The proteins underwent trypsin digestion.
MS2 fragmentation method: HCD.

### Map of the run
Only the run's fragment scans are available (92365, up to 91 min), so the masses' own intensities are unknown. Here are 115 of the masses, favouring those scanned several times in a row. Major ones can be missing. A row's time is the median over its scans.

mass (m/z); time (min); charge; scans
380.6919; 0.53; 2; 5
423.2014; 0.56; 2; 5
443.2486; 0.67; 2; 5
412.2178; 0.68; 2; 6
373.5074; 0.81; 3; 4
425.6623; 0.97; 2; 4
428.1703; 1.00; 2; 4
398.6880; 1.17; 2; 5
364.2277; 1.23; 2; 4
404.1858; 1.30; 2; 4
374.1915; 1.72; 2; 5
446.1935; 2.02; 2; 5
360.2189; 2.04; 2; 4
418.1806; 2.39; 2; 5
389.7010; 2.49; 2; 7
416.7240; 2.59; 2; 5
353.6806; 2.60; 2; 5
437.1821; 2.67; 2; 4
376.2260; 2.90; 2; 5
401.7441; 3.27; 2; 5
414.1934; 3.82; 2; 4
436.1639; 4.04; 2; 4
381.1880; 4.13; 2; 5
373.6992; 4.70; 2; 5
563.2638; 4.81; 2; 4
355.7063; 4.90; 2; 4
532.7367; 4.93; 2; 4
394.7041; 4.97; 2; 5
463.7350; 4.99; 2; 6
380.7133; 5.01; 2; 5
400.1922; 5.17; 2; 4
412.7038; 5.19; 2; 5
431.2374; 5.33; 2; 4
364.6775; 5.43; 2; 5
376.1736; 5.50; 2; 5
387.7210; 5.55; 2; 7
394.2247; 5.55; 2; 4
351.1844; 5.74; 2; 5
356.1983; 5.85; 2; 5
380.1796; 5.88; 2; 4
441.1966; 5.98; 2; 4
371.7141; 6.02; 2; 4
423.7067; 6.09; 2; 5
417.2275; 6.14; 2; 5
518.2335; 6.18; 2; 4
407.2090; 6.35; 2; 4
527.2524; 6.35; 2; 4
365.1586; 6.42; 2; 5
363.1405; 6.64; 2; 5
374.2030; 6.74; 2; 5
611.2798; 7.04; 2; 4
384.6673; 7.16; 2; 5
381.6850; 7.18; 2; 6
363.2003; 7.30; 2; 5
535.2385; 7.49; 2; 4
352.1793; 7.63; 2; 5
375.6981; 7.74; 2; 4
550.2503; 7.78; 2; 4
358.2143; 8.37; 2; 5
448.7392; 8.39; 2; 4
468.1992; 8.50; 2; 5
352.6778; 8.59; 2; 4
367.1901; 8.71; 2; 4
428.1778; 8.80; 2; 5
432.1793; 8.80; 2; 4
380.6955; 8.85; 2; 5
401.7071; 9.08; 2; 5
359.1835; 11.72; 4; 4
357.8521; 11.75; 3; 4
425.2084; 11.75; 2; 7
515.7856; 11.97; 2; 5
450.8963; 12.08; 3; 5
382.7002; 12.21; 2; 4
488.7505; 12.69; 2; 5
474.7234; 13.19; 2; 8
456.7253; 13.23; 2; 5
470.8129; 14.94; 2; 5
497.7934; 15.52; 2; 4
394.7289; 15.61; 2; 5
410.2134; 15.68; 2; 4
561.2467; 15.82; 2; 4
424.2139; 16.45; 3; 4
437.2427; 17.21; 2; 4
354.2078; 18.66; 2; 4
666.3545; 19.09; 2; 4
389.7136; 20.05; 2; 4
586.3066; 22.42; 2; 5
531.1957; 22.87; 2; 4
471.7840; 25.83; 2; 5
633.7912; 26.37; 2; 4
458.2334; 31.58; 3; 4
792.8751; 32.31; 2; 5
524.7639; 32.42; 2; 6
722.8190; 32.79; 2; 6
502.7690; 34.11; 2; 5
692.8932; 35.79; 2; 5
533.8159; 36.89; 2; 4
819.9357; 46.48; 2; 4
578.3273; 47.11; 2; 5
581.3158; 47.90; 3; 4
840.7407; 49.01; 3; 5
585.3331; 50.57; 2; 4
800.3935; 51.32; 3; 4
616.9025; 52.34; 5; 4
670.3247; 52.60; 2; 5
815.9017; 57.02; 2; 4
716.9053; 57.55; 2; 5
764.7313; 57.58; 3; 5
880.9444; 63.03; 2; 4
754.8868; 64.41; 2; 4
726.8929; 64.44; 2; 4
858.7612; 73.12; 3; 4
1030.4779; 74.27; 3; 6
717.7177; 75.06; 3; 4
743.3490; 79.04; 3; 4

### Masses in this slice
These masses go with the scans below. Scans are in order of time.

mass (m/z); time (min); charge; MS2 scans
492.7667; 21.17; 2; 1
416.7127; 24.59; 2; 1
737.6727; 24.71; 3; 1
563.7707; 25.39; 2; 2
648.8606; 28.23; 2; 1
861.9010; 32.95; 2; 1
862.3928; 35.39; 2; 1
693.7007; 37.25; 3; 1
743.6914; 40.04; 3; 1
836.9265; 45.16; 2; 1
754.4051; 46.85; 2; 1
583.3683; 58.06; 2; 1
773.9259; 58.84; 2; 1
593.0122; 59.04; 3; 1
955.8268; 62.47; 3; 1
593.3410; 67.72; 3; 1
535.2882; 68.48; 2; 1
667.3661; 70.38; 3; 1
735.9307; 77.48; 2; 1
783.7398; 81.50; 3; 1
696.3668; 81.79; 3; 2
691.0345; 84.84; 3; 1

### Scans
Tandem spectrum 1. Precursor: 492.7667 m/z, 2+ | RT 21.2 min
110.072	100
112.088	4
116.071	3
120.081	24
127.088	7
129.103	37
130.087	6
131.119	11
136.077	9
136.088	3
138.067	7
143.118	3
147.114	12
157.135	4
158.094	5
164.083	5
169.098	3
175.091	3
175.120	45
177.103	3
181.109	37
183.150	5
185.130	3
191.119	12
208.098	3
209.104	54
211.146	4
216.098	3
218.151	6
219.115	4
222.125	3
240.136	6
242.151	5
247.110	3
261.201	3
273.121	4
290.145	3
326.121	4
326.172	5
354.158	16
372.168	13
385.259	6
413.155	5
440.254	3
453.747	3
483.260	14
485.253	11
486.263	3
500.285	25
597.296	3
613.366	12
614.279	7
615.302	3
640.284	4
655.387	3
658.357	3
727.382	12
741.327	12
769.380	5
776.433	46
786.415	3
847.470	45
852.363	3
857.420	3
Candidate: HAYIPIDR (confident, 99%)
Peak identities: 175.120 y1+ +R, 290.145 y2+ +D, 500.285 y4+ +PI, 613.366 y5+ +I, 776.433 y6+ +Y, 847.470 y7+ +A, 209.104 b2+ +HA, 372.168 b3+ +Y, 485.253 b4+ +I, 158.094 y1-NH3+, 273.121 y2-NH3+, 483.260 y4-NH3+, 354.158 b3-H2O+, 181.109 a2+, 183.150 internal IP-CO, 211.146 internal IP, 326.172 internal PID, 110.072 H immonium, 112.088 R-NH3 immonium, 136.077 Y immonium

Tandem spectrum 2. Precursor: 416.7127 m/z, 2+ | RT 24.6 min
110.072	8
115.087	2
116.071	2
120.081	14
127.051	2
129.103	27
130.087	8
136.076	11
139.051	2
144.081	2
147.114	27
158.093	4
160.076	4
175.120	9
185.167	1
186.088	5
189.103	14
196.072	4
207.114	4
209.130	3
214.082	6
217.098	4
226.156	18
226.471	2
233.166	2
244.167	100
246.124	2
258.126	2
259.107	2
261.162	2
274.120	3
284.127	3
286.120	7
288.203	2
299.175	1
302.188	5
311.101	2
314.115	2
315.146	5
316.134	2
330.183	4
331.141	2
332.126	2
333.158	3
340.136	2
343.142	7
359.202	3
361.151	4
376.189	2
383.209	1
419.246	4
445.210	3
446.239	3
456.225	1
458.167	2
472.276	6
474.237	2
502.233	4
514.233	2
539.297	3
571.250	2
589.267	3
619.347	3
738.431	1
Candidate: GS(-18.01)SFLDPK (possible, 60%); alternatively GSS(-18.01)FLDPK (unlikely, 30%)
The peaks do not settle the modification site.
Peak identities (top candidate): 147.114 y1+ +K, 244.167 y2+ +P, 472.276 y4+ +LD, 619.347 y5+ +F, 127.051 b2+ +GS(-18.01), 214.082 b3+ +S, 361.151 b4+ +F, 474.237 b5+ +L, 589.267 b6+ +D, 129.103 y1-H2O+, 130.087 y1-NH3+, 226.156 y2-H2O+, 196.072 b3-H2O+, 343.142 b4-H2O+, 456.225 b5-H2O+, 571.250 b6-H2O+, 186.088 a3+, 333.158 a4+, 446.239 a5+, 233.166 internal FL-CO, 261.162 internal FL, 376.189 internal FLD, 120.081 F immonium

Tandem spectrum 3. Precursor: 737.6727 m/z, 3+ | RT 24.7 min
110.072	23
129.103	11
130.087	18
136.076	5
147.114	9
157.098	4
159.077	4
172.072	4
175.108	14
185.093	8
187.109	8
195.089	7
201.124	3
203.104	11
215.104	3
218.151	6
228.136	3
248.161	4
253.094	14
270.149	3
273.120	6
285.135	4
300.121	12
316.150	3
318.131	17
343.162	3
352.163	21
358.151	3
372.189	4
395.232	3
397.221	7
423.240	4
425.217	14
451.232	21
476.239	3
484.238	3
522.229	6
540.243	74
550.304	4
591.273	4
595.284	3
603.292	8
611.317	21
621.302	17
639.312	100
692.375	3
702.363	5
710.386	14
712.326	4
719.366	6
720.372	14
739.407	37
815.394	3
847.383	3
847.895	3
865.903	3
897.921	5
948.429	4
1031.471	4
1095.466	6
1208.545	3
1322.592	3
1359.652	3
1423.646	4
Candidate: TTDVTGNVTNIM(+15.99)NDKDEEAK (confident, 99%)
Peak identities: 147.114 y1+ +K, 218.151 y2+ +A, 476.239 y4+ +EE, 591.273 y5+ +D, 719.366 y6+ +K, 948.429 y8+ +ND, 1095.466 y9+ +M(+15.99), 1208.545 y10+ +I, 1322.592 y11+ +N, 1423.646 y12+ +T, 712.326 y12++, 847.383 y15++ +GNV, 897.921 y16++ +T, 203.104 b2+ +TT, 318.131 b3+ +D, 129.103 y1-H2O+, 130.087 y1-NH3+, 201.124 y2-NH3+, 1031.471 y9-CH4SO+, 815.394 y15-CH4SO++, 185.093 b2-H2O+, 300.121 b3-H2O+, 1359.652 b13-H2O+, 175.108 a2+, 273.120 internal TGN, 316.150 internal TDV, 372.189 internal VTGN

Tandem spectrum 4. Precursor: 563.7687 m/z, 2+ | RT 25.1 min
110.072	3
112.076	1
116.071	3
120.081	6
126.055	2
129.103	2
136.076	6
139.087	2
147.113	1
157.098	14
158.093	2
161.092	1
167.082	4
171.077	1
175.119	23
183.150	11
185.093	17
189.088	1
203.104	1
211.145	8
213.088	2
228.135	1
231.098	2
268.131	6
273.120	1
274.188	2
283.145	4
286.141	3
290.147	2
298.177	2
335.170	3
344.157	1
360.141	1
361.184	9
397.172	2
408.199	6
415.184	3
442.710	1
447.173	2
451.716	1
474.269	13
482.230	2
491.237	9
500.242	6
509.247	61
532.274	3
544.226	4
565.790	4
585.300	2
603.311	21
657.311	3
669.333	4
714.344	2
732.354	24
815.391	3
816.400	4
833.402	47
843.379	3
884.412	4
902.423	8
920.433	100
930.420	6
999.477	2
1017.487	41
Candidate: FYFHEEVR (probable, 90%)
Peak identities: 175.119 y1+ +R, 274.188 y2+ +V, 532.274 y4+ +EE, 669.333 y5+ +H, 335.170 y5++, 816.400 y6+ +F, 158.093 y1-NH3+, 283.145 a2+, 110.072 H immonium, 120.081 F immonium, 136.076 Y immonium

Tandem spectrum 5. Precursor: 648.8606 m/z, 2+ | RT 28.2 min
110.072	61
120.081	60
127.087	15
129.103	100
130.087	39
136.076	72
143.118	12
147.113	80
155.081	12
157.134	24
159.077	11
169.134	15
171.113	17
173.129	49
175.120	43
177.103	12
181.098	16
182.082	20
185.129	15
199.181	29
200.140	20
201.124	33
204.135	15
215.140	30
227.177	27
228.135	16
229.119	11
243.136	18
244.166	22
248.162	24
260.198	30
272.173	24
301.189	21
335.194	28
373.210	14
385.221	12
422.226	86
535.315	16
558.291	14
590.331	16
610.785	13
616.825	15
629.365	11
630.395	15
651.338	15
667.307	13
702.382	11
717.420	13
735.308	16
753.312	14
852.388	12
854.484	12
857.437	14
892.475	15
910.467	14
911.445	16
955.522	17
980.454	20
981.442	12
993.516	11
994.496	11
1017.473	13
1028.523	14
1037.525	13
Candidate: ELVTHIQTDIK (confident, 99%)
Peak identities: 147.113 y1+ +K, 260.198 y2+ +I, 717.420 y6+, 854.484 y7+ +H, 955.522 y8+ +T, 243.136 b2+ +EL, 1037.525 b9+, 129.103 y1-H2O+, 130.087 y1-NH3+, 215.140 a2+, 110.072 H immonium

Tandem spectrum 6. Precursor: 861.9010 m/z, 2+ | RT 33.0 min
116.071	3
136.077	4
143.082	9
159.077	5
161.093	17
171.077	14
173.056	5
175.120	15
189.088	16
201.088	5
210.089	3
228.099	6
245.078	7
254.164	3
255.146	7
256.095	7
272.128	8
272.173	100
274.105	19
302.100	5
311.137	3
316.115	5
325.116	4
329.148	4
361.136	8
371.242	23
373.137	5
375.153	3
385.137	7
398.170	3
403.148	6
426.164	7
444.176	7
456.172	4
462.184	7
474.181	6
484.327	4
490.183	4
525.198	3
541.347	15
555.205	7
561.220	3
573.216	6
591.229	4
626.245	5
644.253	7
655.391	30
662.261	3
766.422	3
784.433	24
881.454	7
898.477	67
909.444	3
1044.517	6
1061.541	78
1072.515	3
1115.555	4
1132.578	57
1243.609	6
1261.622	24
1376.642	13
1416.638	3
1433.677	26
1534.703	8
Candidate: TSTGDEAYNENGLVPR (confident, 99%)
Peak identities: 175.120 y1+ +R, 272.173 y2+ +P, 371.242 y3+ +V, 484.327 y4+ +L, 541.347 y5+ +G, 655.391 y6+ +N, 784.433 y7+ +E, 898.477 y8+ +N, 1061.541 y9+ +Y, 1132.578 y10+ +A, 1261.622 y11+ +E, 1376.642 y12+ +D, 1433.677 y13+ +G, 189.088 b2+ +TS, 462.184 b5+ +TGD, 591.229 b6+ +E, 662.261 b7+ +A, 254.164 y2-H2O+, 255.146 y2-NH3+, 766.422 y7-H2O+, 881.454 y8-NH3+, 1044.517 y9-NH3+, 1115.555 y10-NH3+, 1243.609 y11-H2O+, 1416.638 y13-NH3+, 171.077 b2-H2O+, 272.128 b3-H2O+, 329.148 b4-H2O+, 444.176 b5-H2O+, 573.216 b6-H2O+, 644.253 b7-H2O+, 161.093 a2+, 159.077 internal TG, 173.056 internal GD, 201.088 internal EA, 245.078 internal DE, 256.095 internal TGD-H2O, 274.105 internal TGD, 302.100 internal GDE, 316.115 internal DEA, 361.136 internal STGD, 373.137 internal GDEA, 403.148 internal TGDE, 136.077 Y immonium

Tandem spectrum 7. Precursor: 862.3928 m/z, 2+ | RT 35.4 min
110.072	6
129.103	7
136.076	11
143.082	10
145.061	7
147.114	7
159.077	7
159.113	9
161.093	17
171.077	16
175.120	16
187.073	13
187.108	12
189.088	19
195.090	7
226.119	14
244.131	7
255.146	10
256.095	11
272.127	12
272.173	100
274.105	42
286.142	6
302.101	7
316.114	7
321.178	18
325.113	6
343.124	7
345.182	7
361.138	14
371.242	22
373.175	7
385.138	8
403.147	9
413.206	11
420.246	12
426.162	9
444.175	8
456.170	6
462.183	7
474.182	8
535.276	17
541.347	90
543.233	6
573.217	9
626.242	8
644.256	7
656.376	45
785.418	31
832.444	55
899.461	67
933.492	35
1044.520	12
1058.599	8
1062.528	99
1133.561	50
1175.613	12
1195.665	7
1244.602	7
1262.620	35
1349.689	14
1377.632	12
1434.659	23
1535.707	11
Against scan 6, this peptide measures about 0.98 Da heavier. The peaks in common include that scan's b2+, b5+, y1+, y2+, y3+ and y5+. Moved by the same mass: scan 6's y6+ to 656.376, y7+ to 785.418, y8+ to 899.461, y9+ to 1062.528, y10+ to 1133.561.
Candidate: TSTGDEAYNEN(+0.98)GLVPR (confident, 99%)
Peak identities: 175.120 y1+ +R, 272.173 y2+ +P, 371.242 y3+ +V, 541.347 y5+ +GL, 656.376 y6+ +N(+0.98), 785.418 y7+ +E, 899.461 y8+ +N, 1062.528 y9+ +Y, 1133.561 y10+ +A, 1377.632 y12+ +DE, 1434.659 y13+ +G, 1535.707 y14+ +T, 189.088 b2+ +TS, 462.183 b5+ +TGD, 255.146 y2-NH3+, 1044.520 y9-H2O+, 1244.602 y11-H2O+, 171.077 b2-H2O+, 272.127 b3-H2O+, 444.175 b5-H2O+, 573.217 b6-H2O+, 644.256 b7-H2O+, 161.093 a2+, 159.077 internal TG, 256.095 internal TGD-H2O, 274.105 internal TGD, 286.142 internal N(+0.98)GL, 302.101 internal GDE, 316.114 internal DEA, 361.138 internal STGD, 403.147 internal TGDE, 136.076 Y immonium

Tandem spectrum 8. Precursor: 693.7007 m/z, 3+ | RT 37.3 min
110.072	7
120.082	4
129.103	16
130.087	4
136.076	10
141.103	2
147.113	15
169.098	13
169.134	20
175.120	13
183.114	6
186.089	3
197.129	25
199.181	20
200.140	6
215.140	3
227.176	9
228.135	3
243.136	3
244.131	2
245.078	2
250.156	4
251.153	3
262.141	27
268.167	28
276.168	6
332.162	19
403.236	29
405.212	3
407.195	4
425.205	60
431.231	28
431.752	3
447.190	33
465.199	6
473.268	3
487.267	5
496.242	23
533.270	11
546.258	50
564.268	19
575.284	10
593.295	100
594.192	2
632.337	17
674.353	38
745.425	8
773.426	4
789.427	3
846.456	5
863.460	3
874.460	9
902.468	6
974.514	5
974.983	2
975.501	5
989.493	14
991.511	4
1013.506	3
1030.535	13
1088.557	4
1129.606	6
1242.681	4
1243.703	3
Candidate: QVLLHSQGQVDQ(+0.98)IVQETR (confident, 99%)
Peak identities: 175.120 y1+ +R, 276.168 y2+ +T, 405.212 y3+ +E, 533.270 y4+ +Q, 632.337 y5+ +V, 745.425 y6+ +I, 874.460 y7+ +Q(+0.98), 989.493 y8+ +D, 1088.557 y9+ +V, 228.135 b2+ +QV, 902.468 b16++, 789.427 b7-NH3+, 846.456 b8-NH3+, 974.514 b9-NH3+, 487.267 b9-H2O++, 200.140 a2+, 110.072 H immonium

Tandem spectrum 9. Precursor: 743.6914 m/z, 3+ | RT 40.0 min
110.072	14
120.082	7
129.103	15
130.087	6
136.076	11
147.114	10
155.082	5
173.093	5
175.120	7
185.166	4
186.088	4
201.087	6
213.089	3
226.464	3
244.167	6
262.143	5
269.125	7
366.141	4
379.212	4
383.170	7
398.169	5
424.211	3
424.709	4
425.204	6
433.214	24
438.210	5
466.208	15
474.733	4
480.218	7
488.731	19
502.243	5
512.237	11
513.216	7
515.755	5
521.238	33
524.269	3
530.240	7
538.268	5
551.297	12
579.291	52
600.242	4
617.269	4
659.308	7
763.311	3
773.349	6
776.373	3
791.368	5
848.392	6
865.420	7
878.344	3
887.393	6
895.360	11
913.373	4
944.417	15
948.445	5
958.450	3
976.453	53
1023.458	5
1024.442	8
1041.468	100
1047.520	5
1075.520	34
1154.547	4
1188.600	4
Candidate: AEQHLPDGQVIPGNNFSYDK (confident, 99%)
Peak identities: 147.114 y1+ +K, 262.143 y2+ +D, 425.204 y3+ +Y, 512.237 y4+ +S, 659.308 y5+ +F, 773.349 y6+ +N, 887.393 y7+ +N, 944.417 y8+ +G, 1041.468 y9+ +P, 521.238 y9++, 1154.547 y10+ +I, 201.087 b2+ +AE, 466.208 b4+ +QH, 579.291 b5+ +L, 791.368 b7+ +PD, 848.392 b8+ +G, 976.453 b9+ +Q, 488.731 b9++, 1075.520 b10+ +V, 538.268 b10++, 1188.600 b11+ +I, 129.103 y1-H2O+, 130.087 y1-NH3+, 1023.458 y9-H2O+, 1024.442 y9-NH3+, 958.450 b9-H2O+, 480.218 b9-NH3++, 173.093 a2+, 438.210 a4+, 551.297 a5+, 1047.520 a10+, 155.082 internal PG, 186.088 internal GQ, 213.089 internal PD, 269.125 internal PGN, 379.212 internal QHL, 383.170 internal PGNN, 398.169 internal PDGQ, 530.240 internal PGNNF, 617.269 internal PGNNFS, 110.072 H immonium, 120.082 F immonium, 136.076 Y immonium

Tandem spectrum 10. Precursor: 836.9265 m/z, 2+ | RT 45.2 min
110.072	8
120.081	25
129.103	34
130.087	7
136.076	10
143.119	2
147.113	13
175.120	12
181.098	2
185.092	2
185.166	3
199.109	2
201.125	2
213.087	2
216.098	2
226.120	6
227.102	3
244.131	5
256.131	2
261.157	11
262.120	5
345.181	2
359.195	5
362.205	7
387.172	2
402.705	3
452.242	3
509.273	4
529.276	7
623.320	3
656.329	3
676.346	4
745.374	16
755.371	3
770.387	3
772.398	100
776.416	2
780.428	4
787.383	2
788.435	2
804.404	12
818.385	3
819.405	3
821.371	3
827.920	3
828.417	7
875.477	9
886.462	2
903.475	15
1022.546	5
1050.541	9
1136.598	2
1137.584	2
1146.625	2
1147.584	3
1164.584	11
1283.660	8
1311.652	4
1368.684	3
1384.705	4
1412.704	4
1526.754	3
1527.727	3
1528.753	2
Candidate: RGSVEFQVFNFTNK (confident, 99%)
Peak identities: 147.113 y1+ +K, 261.157 y2+ +N, 362.205 y3+ +T, 509.273 y4+ +F, 623.320 y5+ +N, 770.387 y6+ +F, 529.276 b5+, 676.346 b6+ +F, 804.404 b7+ +Q, 402.705 b7++, 903.475 b8+ +V, 452.242 b8++, 1050.541 b9+ +F, 1164.584 b10+ +N, 1311.652 b11+ +F, 656.329 b11++, 1412.704 b12+ +T, 1526.754 b13+ +N, 129.103 y1-H2O+, 130.087 y1-NH3+, 244.131 y2-NH3+, 345.181 y3-NH3+, 787.383 b7-NH3+, 755.371 b13-NH3++, 875.477 a8+, 1022.546 a9+, 1283.660 a11+, 1384.705 a12+, 827.920 prec-H2O++, 828.417 prec-NH3++, 120.081 F immonium

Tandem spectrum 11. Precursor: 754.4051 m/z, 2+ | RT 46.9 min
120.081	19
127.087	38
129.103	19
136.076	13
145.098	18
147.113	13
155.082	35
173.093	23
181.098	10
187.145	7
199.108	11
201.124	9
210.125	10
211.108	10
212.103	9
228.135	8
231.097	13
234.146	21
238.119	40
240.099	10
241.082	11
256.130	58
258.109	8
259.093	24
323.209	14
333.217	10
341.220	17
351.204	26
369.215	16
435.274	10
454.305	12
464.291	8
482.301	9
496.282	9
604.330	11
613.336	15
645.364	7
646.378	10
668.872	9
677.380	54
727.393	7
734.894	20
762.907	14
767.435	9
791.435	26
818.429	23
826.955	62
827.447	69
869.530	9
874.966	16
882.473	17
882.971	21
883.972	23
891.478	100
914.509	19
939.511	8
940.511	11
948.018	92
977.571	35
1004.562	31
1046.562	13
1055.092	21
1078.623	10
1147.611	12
Candidate: TAEQTPLSALYVSK (probable, 90%)
Peak identities: 147.113 y1+ +K, 234.146 y2+ +S, 333.217 y3+ +V, 496.282 y4+ +Y, 767.435 y7+ +SAL, 977.571 y9+ +PL, 1078.623 y10+ +T, 173.093 b2+ +TA, 129.103 y1-H2O+, 155.082 b2-H2O+, 145.098 a2+, 136.076 Y immonium

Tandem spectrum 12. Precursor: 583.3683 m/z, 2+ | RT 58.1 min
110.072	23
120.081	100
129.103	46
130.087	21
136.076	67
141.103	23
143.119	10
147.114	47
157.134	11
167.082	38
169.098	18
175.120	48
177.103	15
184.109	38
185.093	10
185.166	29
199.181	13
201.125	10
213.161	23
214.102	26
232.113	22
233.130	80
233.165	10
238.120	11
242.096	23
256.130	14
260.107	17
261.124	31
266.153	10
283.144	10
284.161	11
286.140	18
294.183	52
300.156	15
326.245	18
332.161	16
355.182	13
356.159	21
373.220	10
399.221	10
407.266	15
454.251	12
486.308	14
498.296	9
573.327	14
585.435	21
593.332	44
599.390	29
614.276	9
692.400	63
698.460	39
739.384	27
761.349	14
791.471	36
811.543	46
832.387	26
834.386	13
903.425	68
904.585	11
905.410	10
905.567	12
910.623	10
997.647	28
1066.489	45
Candidate: APSVLVLLPTR (confident, 99%)
Peak identities: 175.120 y1+ +R, 373.220 y3+ +PT, 486.308 y4+ +L, 599.390 y5+ +L, 698.460 y6+ +V, 811.543 y7+ +L, 997.647 y9+ +SV, 169.098 b2+ +AP, 256.130 b3+ +S, 238.120 b3-H2O+, 141.103 a2+

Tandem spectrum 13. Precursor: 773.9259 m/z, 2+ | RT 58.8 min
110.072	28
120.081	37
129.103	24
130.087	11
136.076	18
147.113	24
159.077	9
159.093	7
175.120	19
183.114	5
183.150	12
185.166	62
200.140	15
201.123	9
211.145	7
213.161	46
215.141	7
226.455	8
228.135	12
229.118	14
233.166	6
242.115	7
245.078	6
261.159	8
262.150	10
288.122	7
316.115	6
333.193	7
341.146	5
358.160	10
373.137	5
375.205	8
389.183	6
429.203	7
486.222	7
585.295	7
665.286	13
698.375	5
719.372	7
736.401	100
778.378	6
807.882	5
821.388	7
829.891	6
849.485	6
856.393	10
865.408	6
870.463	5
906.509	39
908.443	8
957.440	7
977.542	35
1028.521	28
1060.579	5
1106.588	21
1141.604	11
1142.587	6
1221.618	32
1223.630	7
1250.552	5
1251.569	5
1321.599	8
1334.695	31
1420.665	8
Candidate: VILDEAGIPYTLSR (confident, 99%)
Peak identities: 175.120 y1+ +R, 262.150 y2+ +S, 736.401 y6+, 849.485 y7+ +I, 906.509 y8+ +G, 977.542 y9+ +A, 1106.588 y10+ +E, 1221.618 y11+ +D, 1334.695 y12+ +L, 213.161 b2+ +VI, 698.375 b7+, 719.372 y6-NH3+, 185.166 a2+, 183.114 internal LS-H2O, 183.150 internal IP-CO, 201.123 internal LS, 211.145 internal IP, 215.141 internal TL, 229.118 internal LD, 245.078 internal DE, 316.115 internal DEA, 358.160 internal LDE, 373.137 internal DEAG, 429.203 internal LDEA, 136.076 Y immonium
Looks chimeric with: RYTEDIELDDAVHTAILTLK, charge 3, m/z 772.74; its peaks: 147.113 y1+, 665.286 b5+, 778.378 b6+, 1250.552 b10+, 1321.599 b11+, 1420.665 b12+

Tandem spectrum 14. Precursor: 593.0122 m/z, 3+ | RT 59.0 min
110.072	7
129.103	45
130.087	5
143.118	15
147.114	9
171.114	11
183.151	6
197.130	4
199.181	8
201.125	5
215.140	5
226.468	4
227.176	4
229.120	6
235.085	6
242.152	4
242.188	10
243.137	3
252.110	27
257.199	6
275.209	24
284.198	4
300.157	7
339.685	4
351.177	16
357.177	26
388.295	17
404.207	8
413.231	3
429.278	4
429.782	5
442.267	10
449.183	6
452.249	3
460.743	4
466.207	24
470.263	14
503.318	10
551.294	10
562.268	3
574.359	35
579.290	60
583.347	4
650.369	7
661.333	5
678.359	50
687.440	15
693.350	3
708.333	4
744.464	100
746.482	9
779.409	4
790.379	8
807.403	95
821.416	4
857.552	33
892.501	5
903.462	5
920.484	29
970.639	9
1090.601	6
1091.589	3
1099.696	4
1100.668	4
Candidate: NHVDLVELLGIADIKK (confident, 99%)
Peak identities: 147.114 y1+ +K, 275.209 y2+ +K, 388.295 y3+ +I, 503.318 y4+ +D, 574.359 y5+ +A, 687.440 y6+ +I, 744.464 y7+ +G, 857.552 y8+ +L, 429.278 y8++, 970.639 y9+ +L, 252.110 b2+ +NH, 351.177 b3+ +V, 466.207 b4+ +D, 579.290 b5+ +L, 678.359 b6+ +V, 339.685 b6++, 807.403 b7+ +E, 404.207 b7++, 920.484 b8+ +L, 460.743 b8++, 1090.601 b10+ +LG, 129.103 y1-H2O+, 130.087 y1-NH3+, 257.199 y2-H2O+, 235.085 b2-NH3+, 449.183 b4-NH3+, 562.268 b5-NH3+, 661.333 b6-NH3+, 790.379 b7-NH3+, 903.462 b8-NH3+, 551.294 a5+, 650.369 a6+, 779.409 a7+, 143.118 internal LG-CO, 171.114 internal LG, 199.181 internal LL-CO, 201.125 internal DL-CO, 227.176 internal LL, 229.120 internal DL, 242.152 internal GIA, 242.188 internal IK, 284.198 internal LLG, 300.157 internal IAD, 357.177 internal GIAD, 110.072 H immonium

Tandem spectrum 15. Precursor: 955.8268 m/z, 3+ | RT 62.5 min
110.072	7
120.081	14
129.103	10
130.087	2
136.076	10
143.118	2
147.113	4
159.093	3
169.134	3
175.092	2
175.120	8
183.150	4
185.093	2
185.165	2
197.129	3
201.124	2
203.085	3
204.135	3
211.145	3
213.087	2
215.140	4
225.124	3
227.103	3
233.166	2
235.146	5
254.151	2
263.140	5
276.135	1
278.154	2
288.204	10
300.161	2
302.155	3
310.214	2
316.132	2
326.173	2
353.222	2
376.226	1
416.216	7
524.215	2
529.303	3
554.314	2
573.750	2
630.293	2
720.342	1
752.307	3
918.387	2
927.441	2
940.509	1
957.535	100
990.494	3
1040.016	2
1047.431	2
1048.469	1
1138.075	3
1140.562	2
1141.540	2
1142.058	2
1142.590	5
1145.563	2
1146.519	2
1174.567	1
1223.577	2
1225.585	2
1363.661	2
Candidate: VYLAAATLRPETMYGQTNAWVLPDGK (probable, 90%)
Peak identities: 147.113 y1+ +K, 204.135 y2+ +G, 416.216 y4+ +PD, 529.303 y5+ +L, 263.140 b2+ +VY, 376.226 b3+ +L, 129.103 y1-H2O+, 130.087 y1-NH3+, 235.146 a2+, 136.076 Y immonium, 159.093 W immonium

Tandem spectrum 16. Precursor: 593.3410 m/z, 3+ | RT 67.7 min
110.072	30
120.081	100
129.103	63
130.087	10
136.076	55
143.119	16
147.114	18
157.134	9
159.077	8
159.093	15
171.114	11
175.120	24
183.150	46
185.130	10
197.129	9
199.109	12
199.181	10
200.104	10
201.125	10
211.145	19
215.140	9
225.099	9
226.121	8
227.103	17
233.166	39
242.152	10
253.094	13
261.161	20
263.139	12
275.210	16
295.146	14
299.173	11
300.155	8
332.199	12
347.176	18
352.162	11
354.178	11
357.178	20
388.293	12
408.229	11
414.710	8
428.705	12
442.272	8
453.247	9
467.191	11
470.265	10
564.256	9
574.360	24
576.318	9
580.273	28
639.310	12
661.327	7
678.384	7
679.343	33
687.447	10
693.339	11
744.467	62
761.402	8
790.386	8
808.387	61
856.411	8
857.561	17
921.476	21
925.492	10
Relative to scan 14, the neutral mass is about 0.99 Da heavier. Recurring here: scan 14's y1+, y2+, y3+, y5+, y6+, y7+ and y8+. Moved by the same mass: scan 14's b2+ to 253.094, b3+ to 352.162, b4+ to 467.191, b5+ to 580.273, b6+ to 679.343.
Candidate: N(+0.98)HVDLVELLGIADIKK (confident, 99%)
Peak identities: 147.114 y1+ +K, 275.210 y2+ +K, 388.293 y3+ +I, 574.360 y5+ +AD, 687.447 y6+ +I, 744.467 y7+ +G, 857.561 y8+ +L, 253.094 b2+ +N(+0.98)H, 352.162 b3+ +V, 467.191 b4+ +D, 580.273 b5+ +L, 679.343 b6+ +V, 808.387 b7+ +E, 921.476 b8+ +L, 129.103 y1-H2O+, 130.087 y1-NH3+, 661.327 b6-H2O+, 790.386 b7-H2O+, 225.099 a2+, 242.152 internal GIA, 300.155 internal IAD, 357.178 internal GIAD, 110.072 H immonium

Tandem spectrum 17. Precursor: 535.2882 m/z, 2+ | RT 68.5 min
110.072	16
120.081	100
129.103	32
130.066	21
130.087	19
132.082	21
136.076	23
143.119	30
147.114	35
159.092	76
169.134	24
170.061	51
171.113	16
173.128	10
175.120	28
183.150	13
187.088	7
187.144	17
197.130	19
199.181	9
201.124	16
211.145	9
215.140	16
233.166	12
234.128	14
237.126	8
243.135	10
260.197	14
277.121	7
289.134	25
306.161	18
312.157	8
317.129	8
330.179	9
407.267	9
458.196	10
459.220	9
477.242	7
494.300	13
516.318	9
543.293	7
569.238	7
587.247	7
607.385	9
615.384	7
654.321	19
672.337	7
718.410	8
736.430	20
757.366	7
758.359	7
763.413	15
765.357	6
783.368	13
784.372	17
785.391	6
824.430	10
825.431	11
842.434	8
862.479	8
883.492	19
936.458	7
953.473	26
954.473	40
Candidate: WFELSFLK (confident, 99%)
Peak identities: 147.114 y1+ +K, 260.197 y2+ +L, 407.267 y3+ +F, 494.300 y4+ +S, 607.385 y5+ +L, 736.430 y6+ +E, 883.492 y7+ +F, 129.103 y1-H2O+, 130.087 y1-NH3+, 718.410 y6-H2O+, 306.161 a2+, 120.081 F immonium, 159.092 W immonium

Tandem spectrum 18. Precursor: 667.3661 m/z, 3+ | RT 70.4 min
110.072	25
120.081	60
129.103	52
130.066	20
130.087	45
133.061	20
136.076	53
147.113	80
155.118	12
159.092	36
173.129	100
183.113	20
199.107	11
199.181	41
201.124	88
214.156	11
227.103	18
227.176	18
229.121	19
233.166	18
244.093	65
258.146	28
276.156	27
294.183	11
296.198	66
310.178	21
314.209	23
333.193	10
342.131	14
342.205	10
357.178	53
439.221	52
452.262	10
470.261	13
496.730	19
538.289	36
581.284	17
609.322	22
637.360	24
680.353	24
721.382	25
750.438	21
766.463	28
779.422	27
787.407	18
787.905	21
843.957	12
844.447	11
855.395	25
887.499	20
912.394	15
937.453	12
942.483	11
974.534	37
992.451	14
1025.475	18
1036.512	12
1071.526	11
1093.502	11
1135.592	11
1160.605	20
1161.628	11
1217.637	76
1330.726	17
Candidate: LSLLDQIGWSHLVVYEK (confident, 99%)
Peak identities: 147.113 y1+ +K, 276.156 y2+ +E, 439.221 y3+ +Y, 538.289 y4+ +V, 637.360 y5+ +V, 750.438 y6+ +L, 887.499 y7+ +H, 974.534 y8+ +S, 1160.605 y9+ +W, 1217.637 y10+ +G, 609.322 y10++, 1330.726 y11+ +I, 787.407 y13++ +DQ, 843.957 y14++ +L, 201.124 b2+ +LS, 314.209 b3+ +L, 129.103 y1-H2O+, 130.087 y1-NH3+, 258.146 y2-H2O+, 130.066 y2-NH3++, 310.178 y5-H2O++, 721.382 y12-NH3++, 183.113 b2-H2O+, 296.198 b3-H2O+, 173.129 a2+, 199.181 internal LL-CO, 227.176 internal LL, 229.121 internal LD, 244.093 internal DQ, 342.205 internal LLD, 357.178 internal LDQ, 470.261 internal LLDQ, 110.072 H immonium, 136.076 Y immonium, 159.092 W immonium, 787.905 y13++ isotope

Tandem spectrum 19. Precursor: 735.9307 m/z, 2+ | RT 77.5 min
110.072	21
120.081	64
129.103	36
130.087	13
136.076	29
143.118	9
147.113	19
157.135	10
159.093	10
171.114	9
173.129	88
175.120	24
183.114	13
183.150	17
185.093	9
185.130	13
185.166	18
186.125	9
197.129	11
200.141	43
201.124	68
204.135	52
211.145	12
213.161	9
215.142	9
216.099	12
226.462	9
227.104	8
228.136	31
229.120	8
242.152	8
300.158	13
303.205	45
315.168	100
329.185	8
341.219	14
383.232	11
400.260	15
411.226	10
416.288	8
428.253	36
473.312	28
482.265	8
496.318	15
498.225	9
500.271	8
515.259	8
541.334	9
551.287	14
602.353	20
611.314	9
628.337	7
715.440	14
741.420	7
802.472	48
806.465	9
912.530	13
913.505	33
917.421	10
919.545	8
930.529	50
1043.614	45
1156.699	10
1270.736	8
Candidate: SLNLLQSLEGIVGK (confident, 99%)
Peak identities: 147.113 y1+ +K, 204.135 y2+ +G, 303.205 y3+ +V, 416.288 y4+ +I, 473.312 y5+ +G, 602.353 y6+ +E, 715.440 y7+ +L, 802.472 y8+ +S, 930.529 y9+ +Q, 1043.614 y10+ +L, 1156.699 y11+ +L, 1270.736 y12+ +N, 201.124 b2+ +SL, 315.168 b3+ +N, 428.253 b4+ +L, 541.334 b5+ +L, 129.103 y1-H2O+, 130.087 y1-NH3+, 186.125 y2-H2O+, 913.505 y9-NH3+, 183.114 b2-H2O+, 411.226 b4-NH3+, 173.129 a2+, 400.260 a4+, 143.118 internal GI-CO, 171.114 internal GI, 185.166 internal IV-CO, 200.141 internal LN-CO, 213.161 internal IV, 216.099 internal QS, 228.136 internal LN, 242.152 internal LQ, 300.158 internal LEG, 329.185 internal LQS, 341.219 internal LNL

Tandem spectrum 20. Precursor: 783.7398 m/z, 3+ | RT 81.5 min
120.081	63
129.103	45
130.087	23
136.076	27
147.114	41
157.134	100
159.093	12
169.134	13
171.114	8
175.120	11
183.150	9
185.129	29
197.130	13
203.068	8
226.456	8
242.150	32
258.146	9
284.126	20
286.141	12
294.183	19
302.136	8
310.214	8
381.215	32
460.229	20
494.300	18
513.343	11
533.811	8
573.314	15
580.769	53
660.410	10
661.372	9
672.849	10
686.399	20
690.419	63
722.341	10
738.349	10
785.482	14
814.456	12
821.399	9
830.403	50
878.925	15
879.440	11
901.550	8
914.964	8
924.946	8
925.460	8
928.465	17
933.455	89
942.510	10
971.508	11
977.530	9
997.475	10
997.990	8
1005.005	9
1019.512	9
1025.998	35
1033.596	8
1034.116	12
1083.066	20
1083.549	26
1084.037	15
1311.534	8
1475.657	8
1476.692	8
Candidate: AIGVDLLNNPDLVATDPVISFK with a potassium ion in place of a proton (+37.956 Da) (unlocalised) (possible, 40%)
Peak identities: 147.114 y1+ +K, 294.183 y2+ +F, 381.215 y3+ +S, 494.300 y4+ +I, 690.419 y6+ +PV, 977.530 y9+ +ATD, 1005.005 y18++, 185.129 b2+ +AI, 242.150 b3+ +G, 129.103 y1-H2O+, 130.087 y1-NH3+, 157.134 a2+, 310.214 internal PVI, 120.081 F immonium

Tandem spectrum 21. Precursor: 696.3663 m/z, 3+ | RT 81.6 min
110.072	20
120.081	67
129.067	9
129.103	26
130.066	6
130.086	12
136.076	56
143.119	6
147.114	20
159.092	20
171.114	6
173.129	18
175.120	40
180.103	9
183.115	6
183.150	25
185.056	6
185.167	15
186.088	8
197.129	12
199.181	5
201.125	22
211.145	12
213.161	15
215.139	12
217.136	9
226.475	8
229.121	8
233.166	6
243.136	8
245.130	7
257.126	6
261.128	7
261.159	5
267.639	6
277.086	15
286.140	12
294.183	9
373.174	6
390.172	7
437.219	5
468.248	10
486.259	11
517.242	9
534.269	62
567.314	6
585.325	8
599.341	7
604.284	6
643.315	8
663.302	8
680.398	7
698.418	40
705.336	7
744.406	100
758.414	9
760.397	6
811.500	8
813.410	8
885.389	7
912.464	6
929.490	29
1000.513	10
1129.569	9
Candidate: ISLGDIVLM(+15.99)EAGQPLPFDR (confident, 99%)
Peak identities: 175.120 y1+ +R, 437.219 y3+ +FD, 534.269 y4+ +P, 267.639 y4++, 744.406 y6+ +PL, 929.490 y8+ +GQ, 1129.569 y10+ +EA, 201.125 b2+ +IS, 486.259 b5+ +LGD, 599.341 b6+ +I, 698.418 b7+ +V, 811.500 b8+ +L, 517.242 y4-NH3+, 912.464 y8-NH3+, 183.115 b2-H2O+, 468.248 b5-H2O+, 680.398 b7-H2O+, 173.129 a2+, 129.067 internal AG, 143.119 internal LG-CO, 171.114 internal LG, 183.150 internal PL-CO, 185.167 internal IV-CO, 186.088 internal GQ, 211.145 internal PL, 213.161 internal IV, 217.136 internal PF-CO, 229.121 internal DI, 245.130 internal PF, 257.126 internal AGQ, 261.128 internal LM(+15.99), 277.086 internal M(+15.99)E, 286.140 internal LGD, 373.174 internal SLGD, 390.172 internal LM(+15.99)E, 120.081 F immonium

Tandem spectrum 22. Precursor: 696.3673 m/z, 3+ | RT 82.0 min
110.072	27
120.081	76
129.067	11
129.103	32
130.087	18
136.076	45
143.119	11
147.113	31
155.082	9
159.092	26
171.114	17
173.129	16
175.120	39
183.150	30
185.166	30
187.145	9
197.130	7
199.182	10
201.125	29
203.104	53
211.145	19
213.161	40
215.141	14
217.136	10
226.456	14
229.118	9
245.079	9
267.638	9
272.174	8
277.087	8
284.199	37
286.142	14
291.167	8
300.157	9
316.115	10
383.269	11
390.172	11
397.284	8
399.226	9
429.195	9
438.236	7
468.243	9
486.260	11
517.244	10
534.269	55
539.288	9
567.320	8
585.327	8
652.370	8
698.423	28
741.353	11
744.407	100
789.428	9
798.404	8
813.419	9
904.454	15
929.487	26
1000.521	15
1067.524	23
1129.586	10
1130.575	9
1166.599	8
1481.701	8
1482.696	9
Same precursor as scan 21 and at about the same time. The peaks in common include that scan's b2+, b5+, y1+, y4+, y4++, y6+ and y8+.
Candidate: ISLGDIVLM(+15.99)EAGQPLPFDR (probable, 85%)
Peak identities: 175.120 y1+ +R, 534.269 y4+ +PFD, 267.638 y4++, 744.407 y6+ +PL, 929.487 y8+ +GQ, 1000.521 y9+ +A, 201.125 b2+ +IS, 486.260 b5+ +LGD, 517.244 y4-NH3+, 468.243 b5-H2O+, 173.129 a2+, 286.142 internal LGD, 390.172 internal LM(+15.99)E, 399.226 internal LGDI, 120.081 F immonium

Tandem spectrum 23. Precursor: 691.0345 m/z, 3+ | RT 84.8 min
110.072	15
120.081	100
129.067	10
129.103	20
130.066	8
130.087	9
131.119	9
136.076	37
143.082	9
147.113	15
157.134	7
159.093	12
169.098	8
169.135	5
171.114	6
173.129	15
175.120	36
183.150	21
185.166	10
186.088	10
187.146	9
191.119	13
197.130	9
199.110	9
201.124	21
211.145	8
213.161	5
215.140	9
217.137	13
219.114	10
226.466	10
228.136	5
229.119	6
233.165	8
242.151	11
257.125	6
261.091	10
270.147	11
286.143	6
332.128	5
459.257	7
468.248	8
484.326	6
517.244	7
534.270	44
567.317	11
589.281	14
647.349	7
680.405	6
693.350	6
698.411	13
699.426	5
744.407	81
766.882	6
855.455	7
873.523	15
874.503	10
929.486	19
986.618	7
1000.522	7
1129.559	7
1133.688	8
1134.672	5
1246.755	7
Relative to scan 21, this peptide measures about 16.00 Da lighter. Recurring here: scan 21's b2+, b7+, y1+, y4+, y6+, y8+ and y10+.
Candidate: ISLGDIVLMEAGQPLPFDR (confident, 99%)
Peak identities: 175.120 y1+ +R, 219.114 y3++ +FD, 534.270 y4+ +P, 647.349 y5+ +L, 744.407 y6+ +P, 929.486 y8+ +GQ, 1000.522 y9+ +A, 1129.559 y10+ +E, 201.124 b2+ +IS, 698.411 b7+, 517.244 y4-NH3+, 468.248 b5-H2O+, 680.405 b7-H2O+, 173.129 a2+, 129.067 internal AG, 171.114 internal LG, 183.150 internal PL-CO, 185.166 internal IV-CO, 186.088 internal GQ, 211.145 internal PL, 213.161 internal IV, 229.119 internal DI, 257.125 internal AGQ, 261.091 internal ME, 286.143 internal LGD, 332.128 internal MEA, 120.081 F immonium

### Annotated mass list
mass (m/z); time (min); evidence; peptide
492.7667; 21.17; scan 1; HAYIPIDR
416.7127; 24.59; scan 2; GS(-18.01)SFLDPK (site uncertain)
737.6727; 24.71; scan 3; TTDVTGNVTNIM(+15.99)NDKDEEAK
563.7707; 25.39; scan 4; FYFHEEVR
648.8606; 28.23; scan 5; ELVTHIQTDIK
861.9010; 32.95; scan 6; TSTGDEAYNENGLVPR
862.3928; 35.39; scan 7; TSTGDEAYNEN(+0.98)GLVPR
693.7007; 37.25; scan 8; QVLLHSQGQVDQ(+0.98)IVQETR
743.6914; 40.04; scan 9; AEQHLPDGQVIPGNNFSYDK
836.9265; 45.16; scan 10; RGSVEFQVFNFTNK
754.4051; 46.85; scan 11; TAEQTPLSALYVSK
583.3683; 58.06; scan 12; APSVLVLLPTR
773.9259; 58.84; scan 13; VILDEAGIPYTLSR
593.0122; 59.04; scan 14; NHVDLVELLGIADIKK
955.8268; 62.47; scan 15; VYLAAATLRPETMYGQTNAWVLPDGK
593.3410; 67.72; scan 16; N(+0.98)HVDLVELLGIADIKK
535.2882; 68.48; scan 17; WFELSFLK
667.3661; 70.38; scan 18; LSLLDQIGWSHLVVYEK
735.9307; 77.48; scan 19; SLNLLQSLEGIVGK
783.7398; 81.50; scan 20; AIGVDLLNNPDLVATDPVISFK and a potassium ion in place of a proton (+37.956 Da), position not fixed by the fragments (only a guess)
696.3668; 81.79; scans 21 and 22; ISLGDIVLM(+15.99)EAGQPLPFDR
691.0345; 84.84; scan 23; ISLGDIVLMEAGQPLPFDR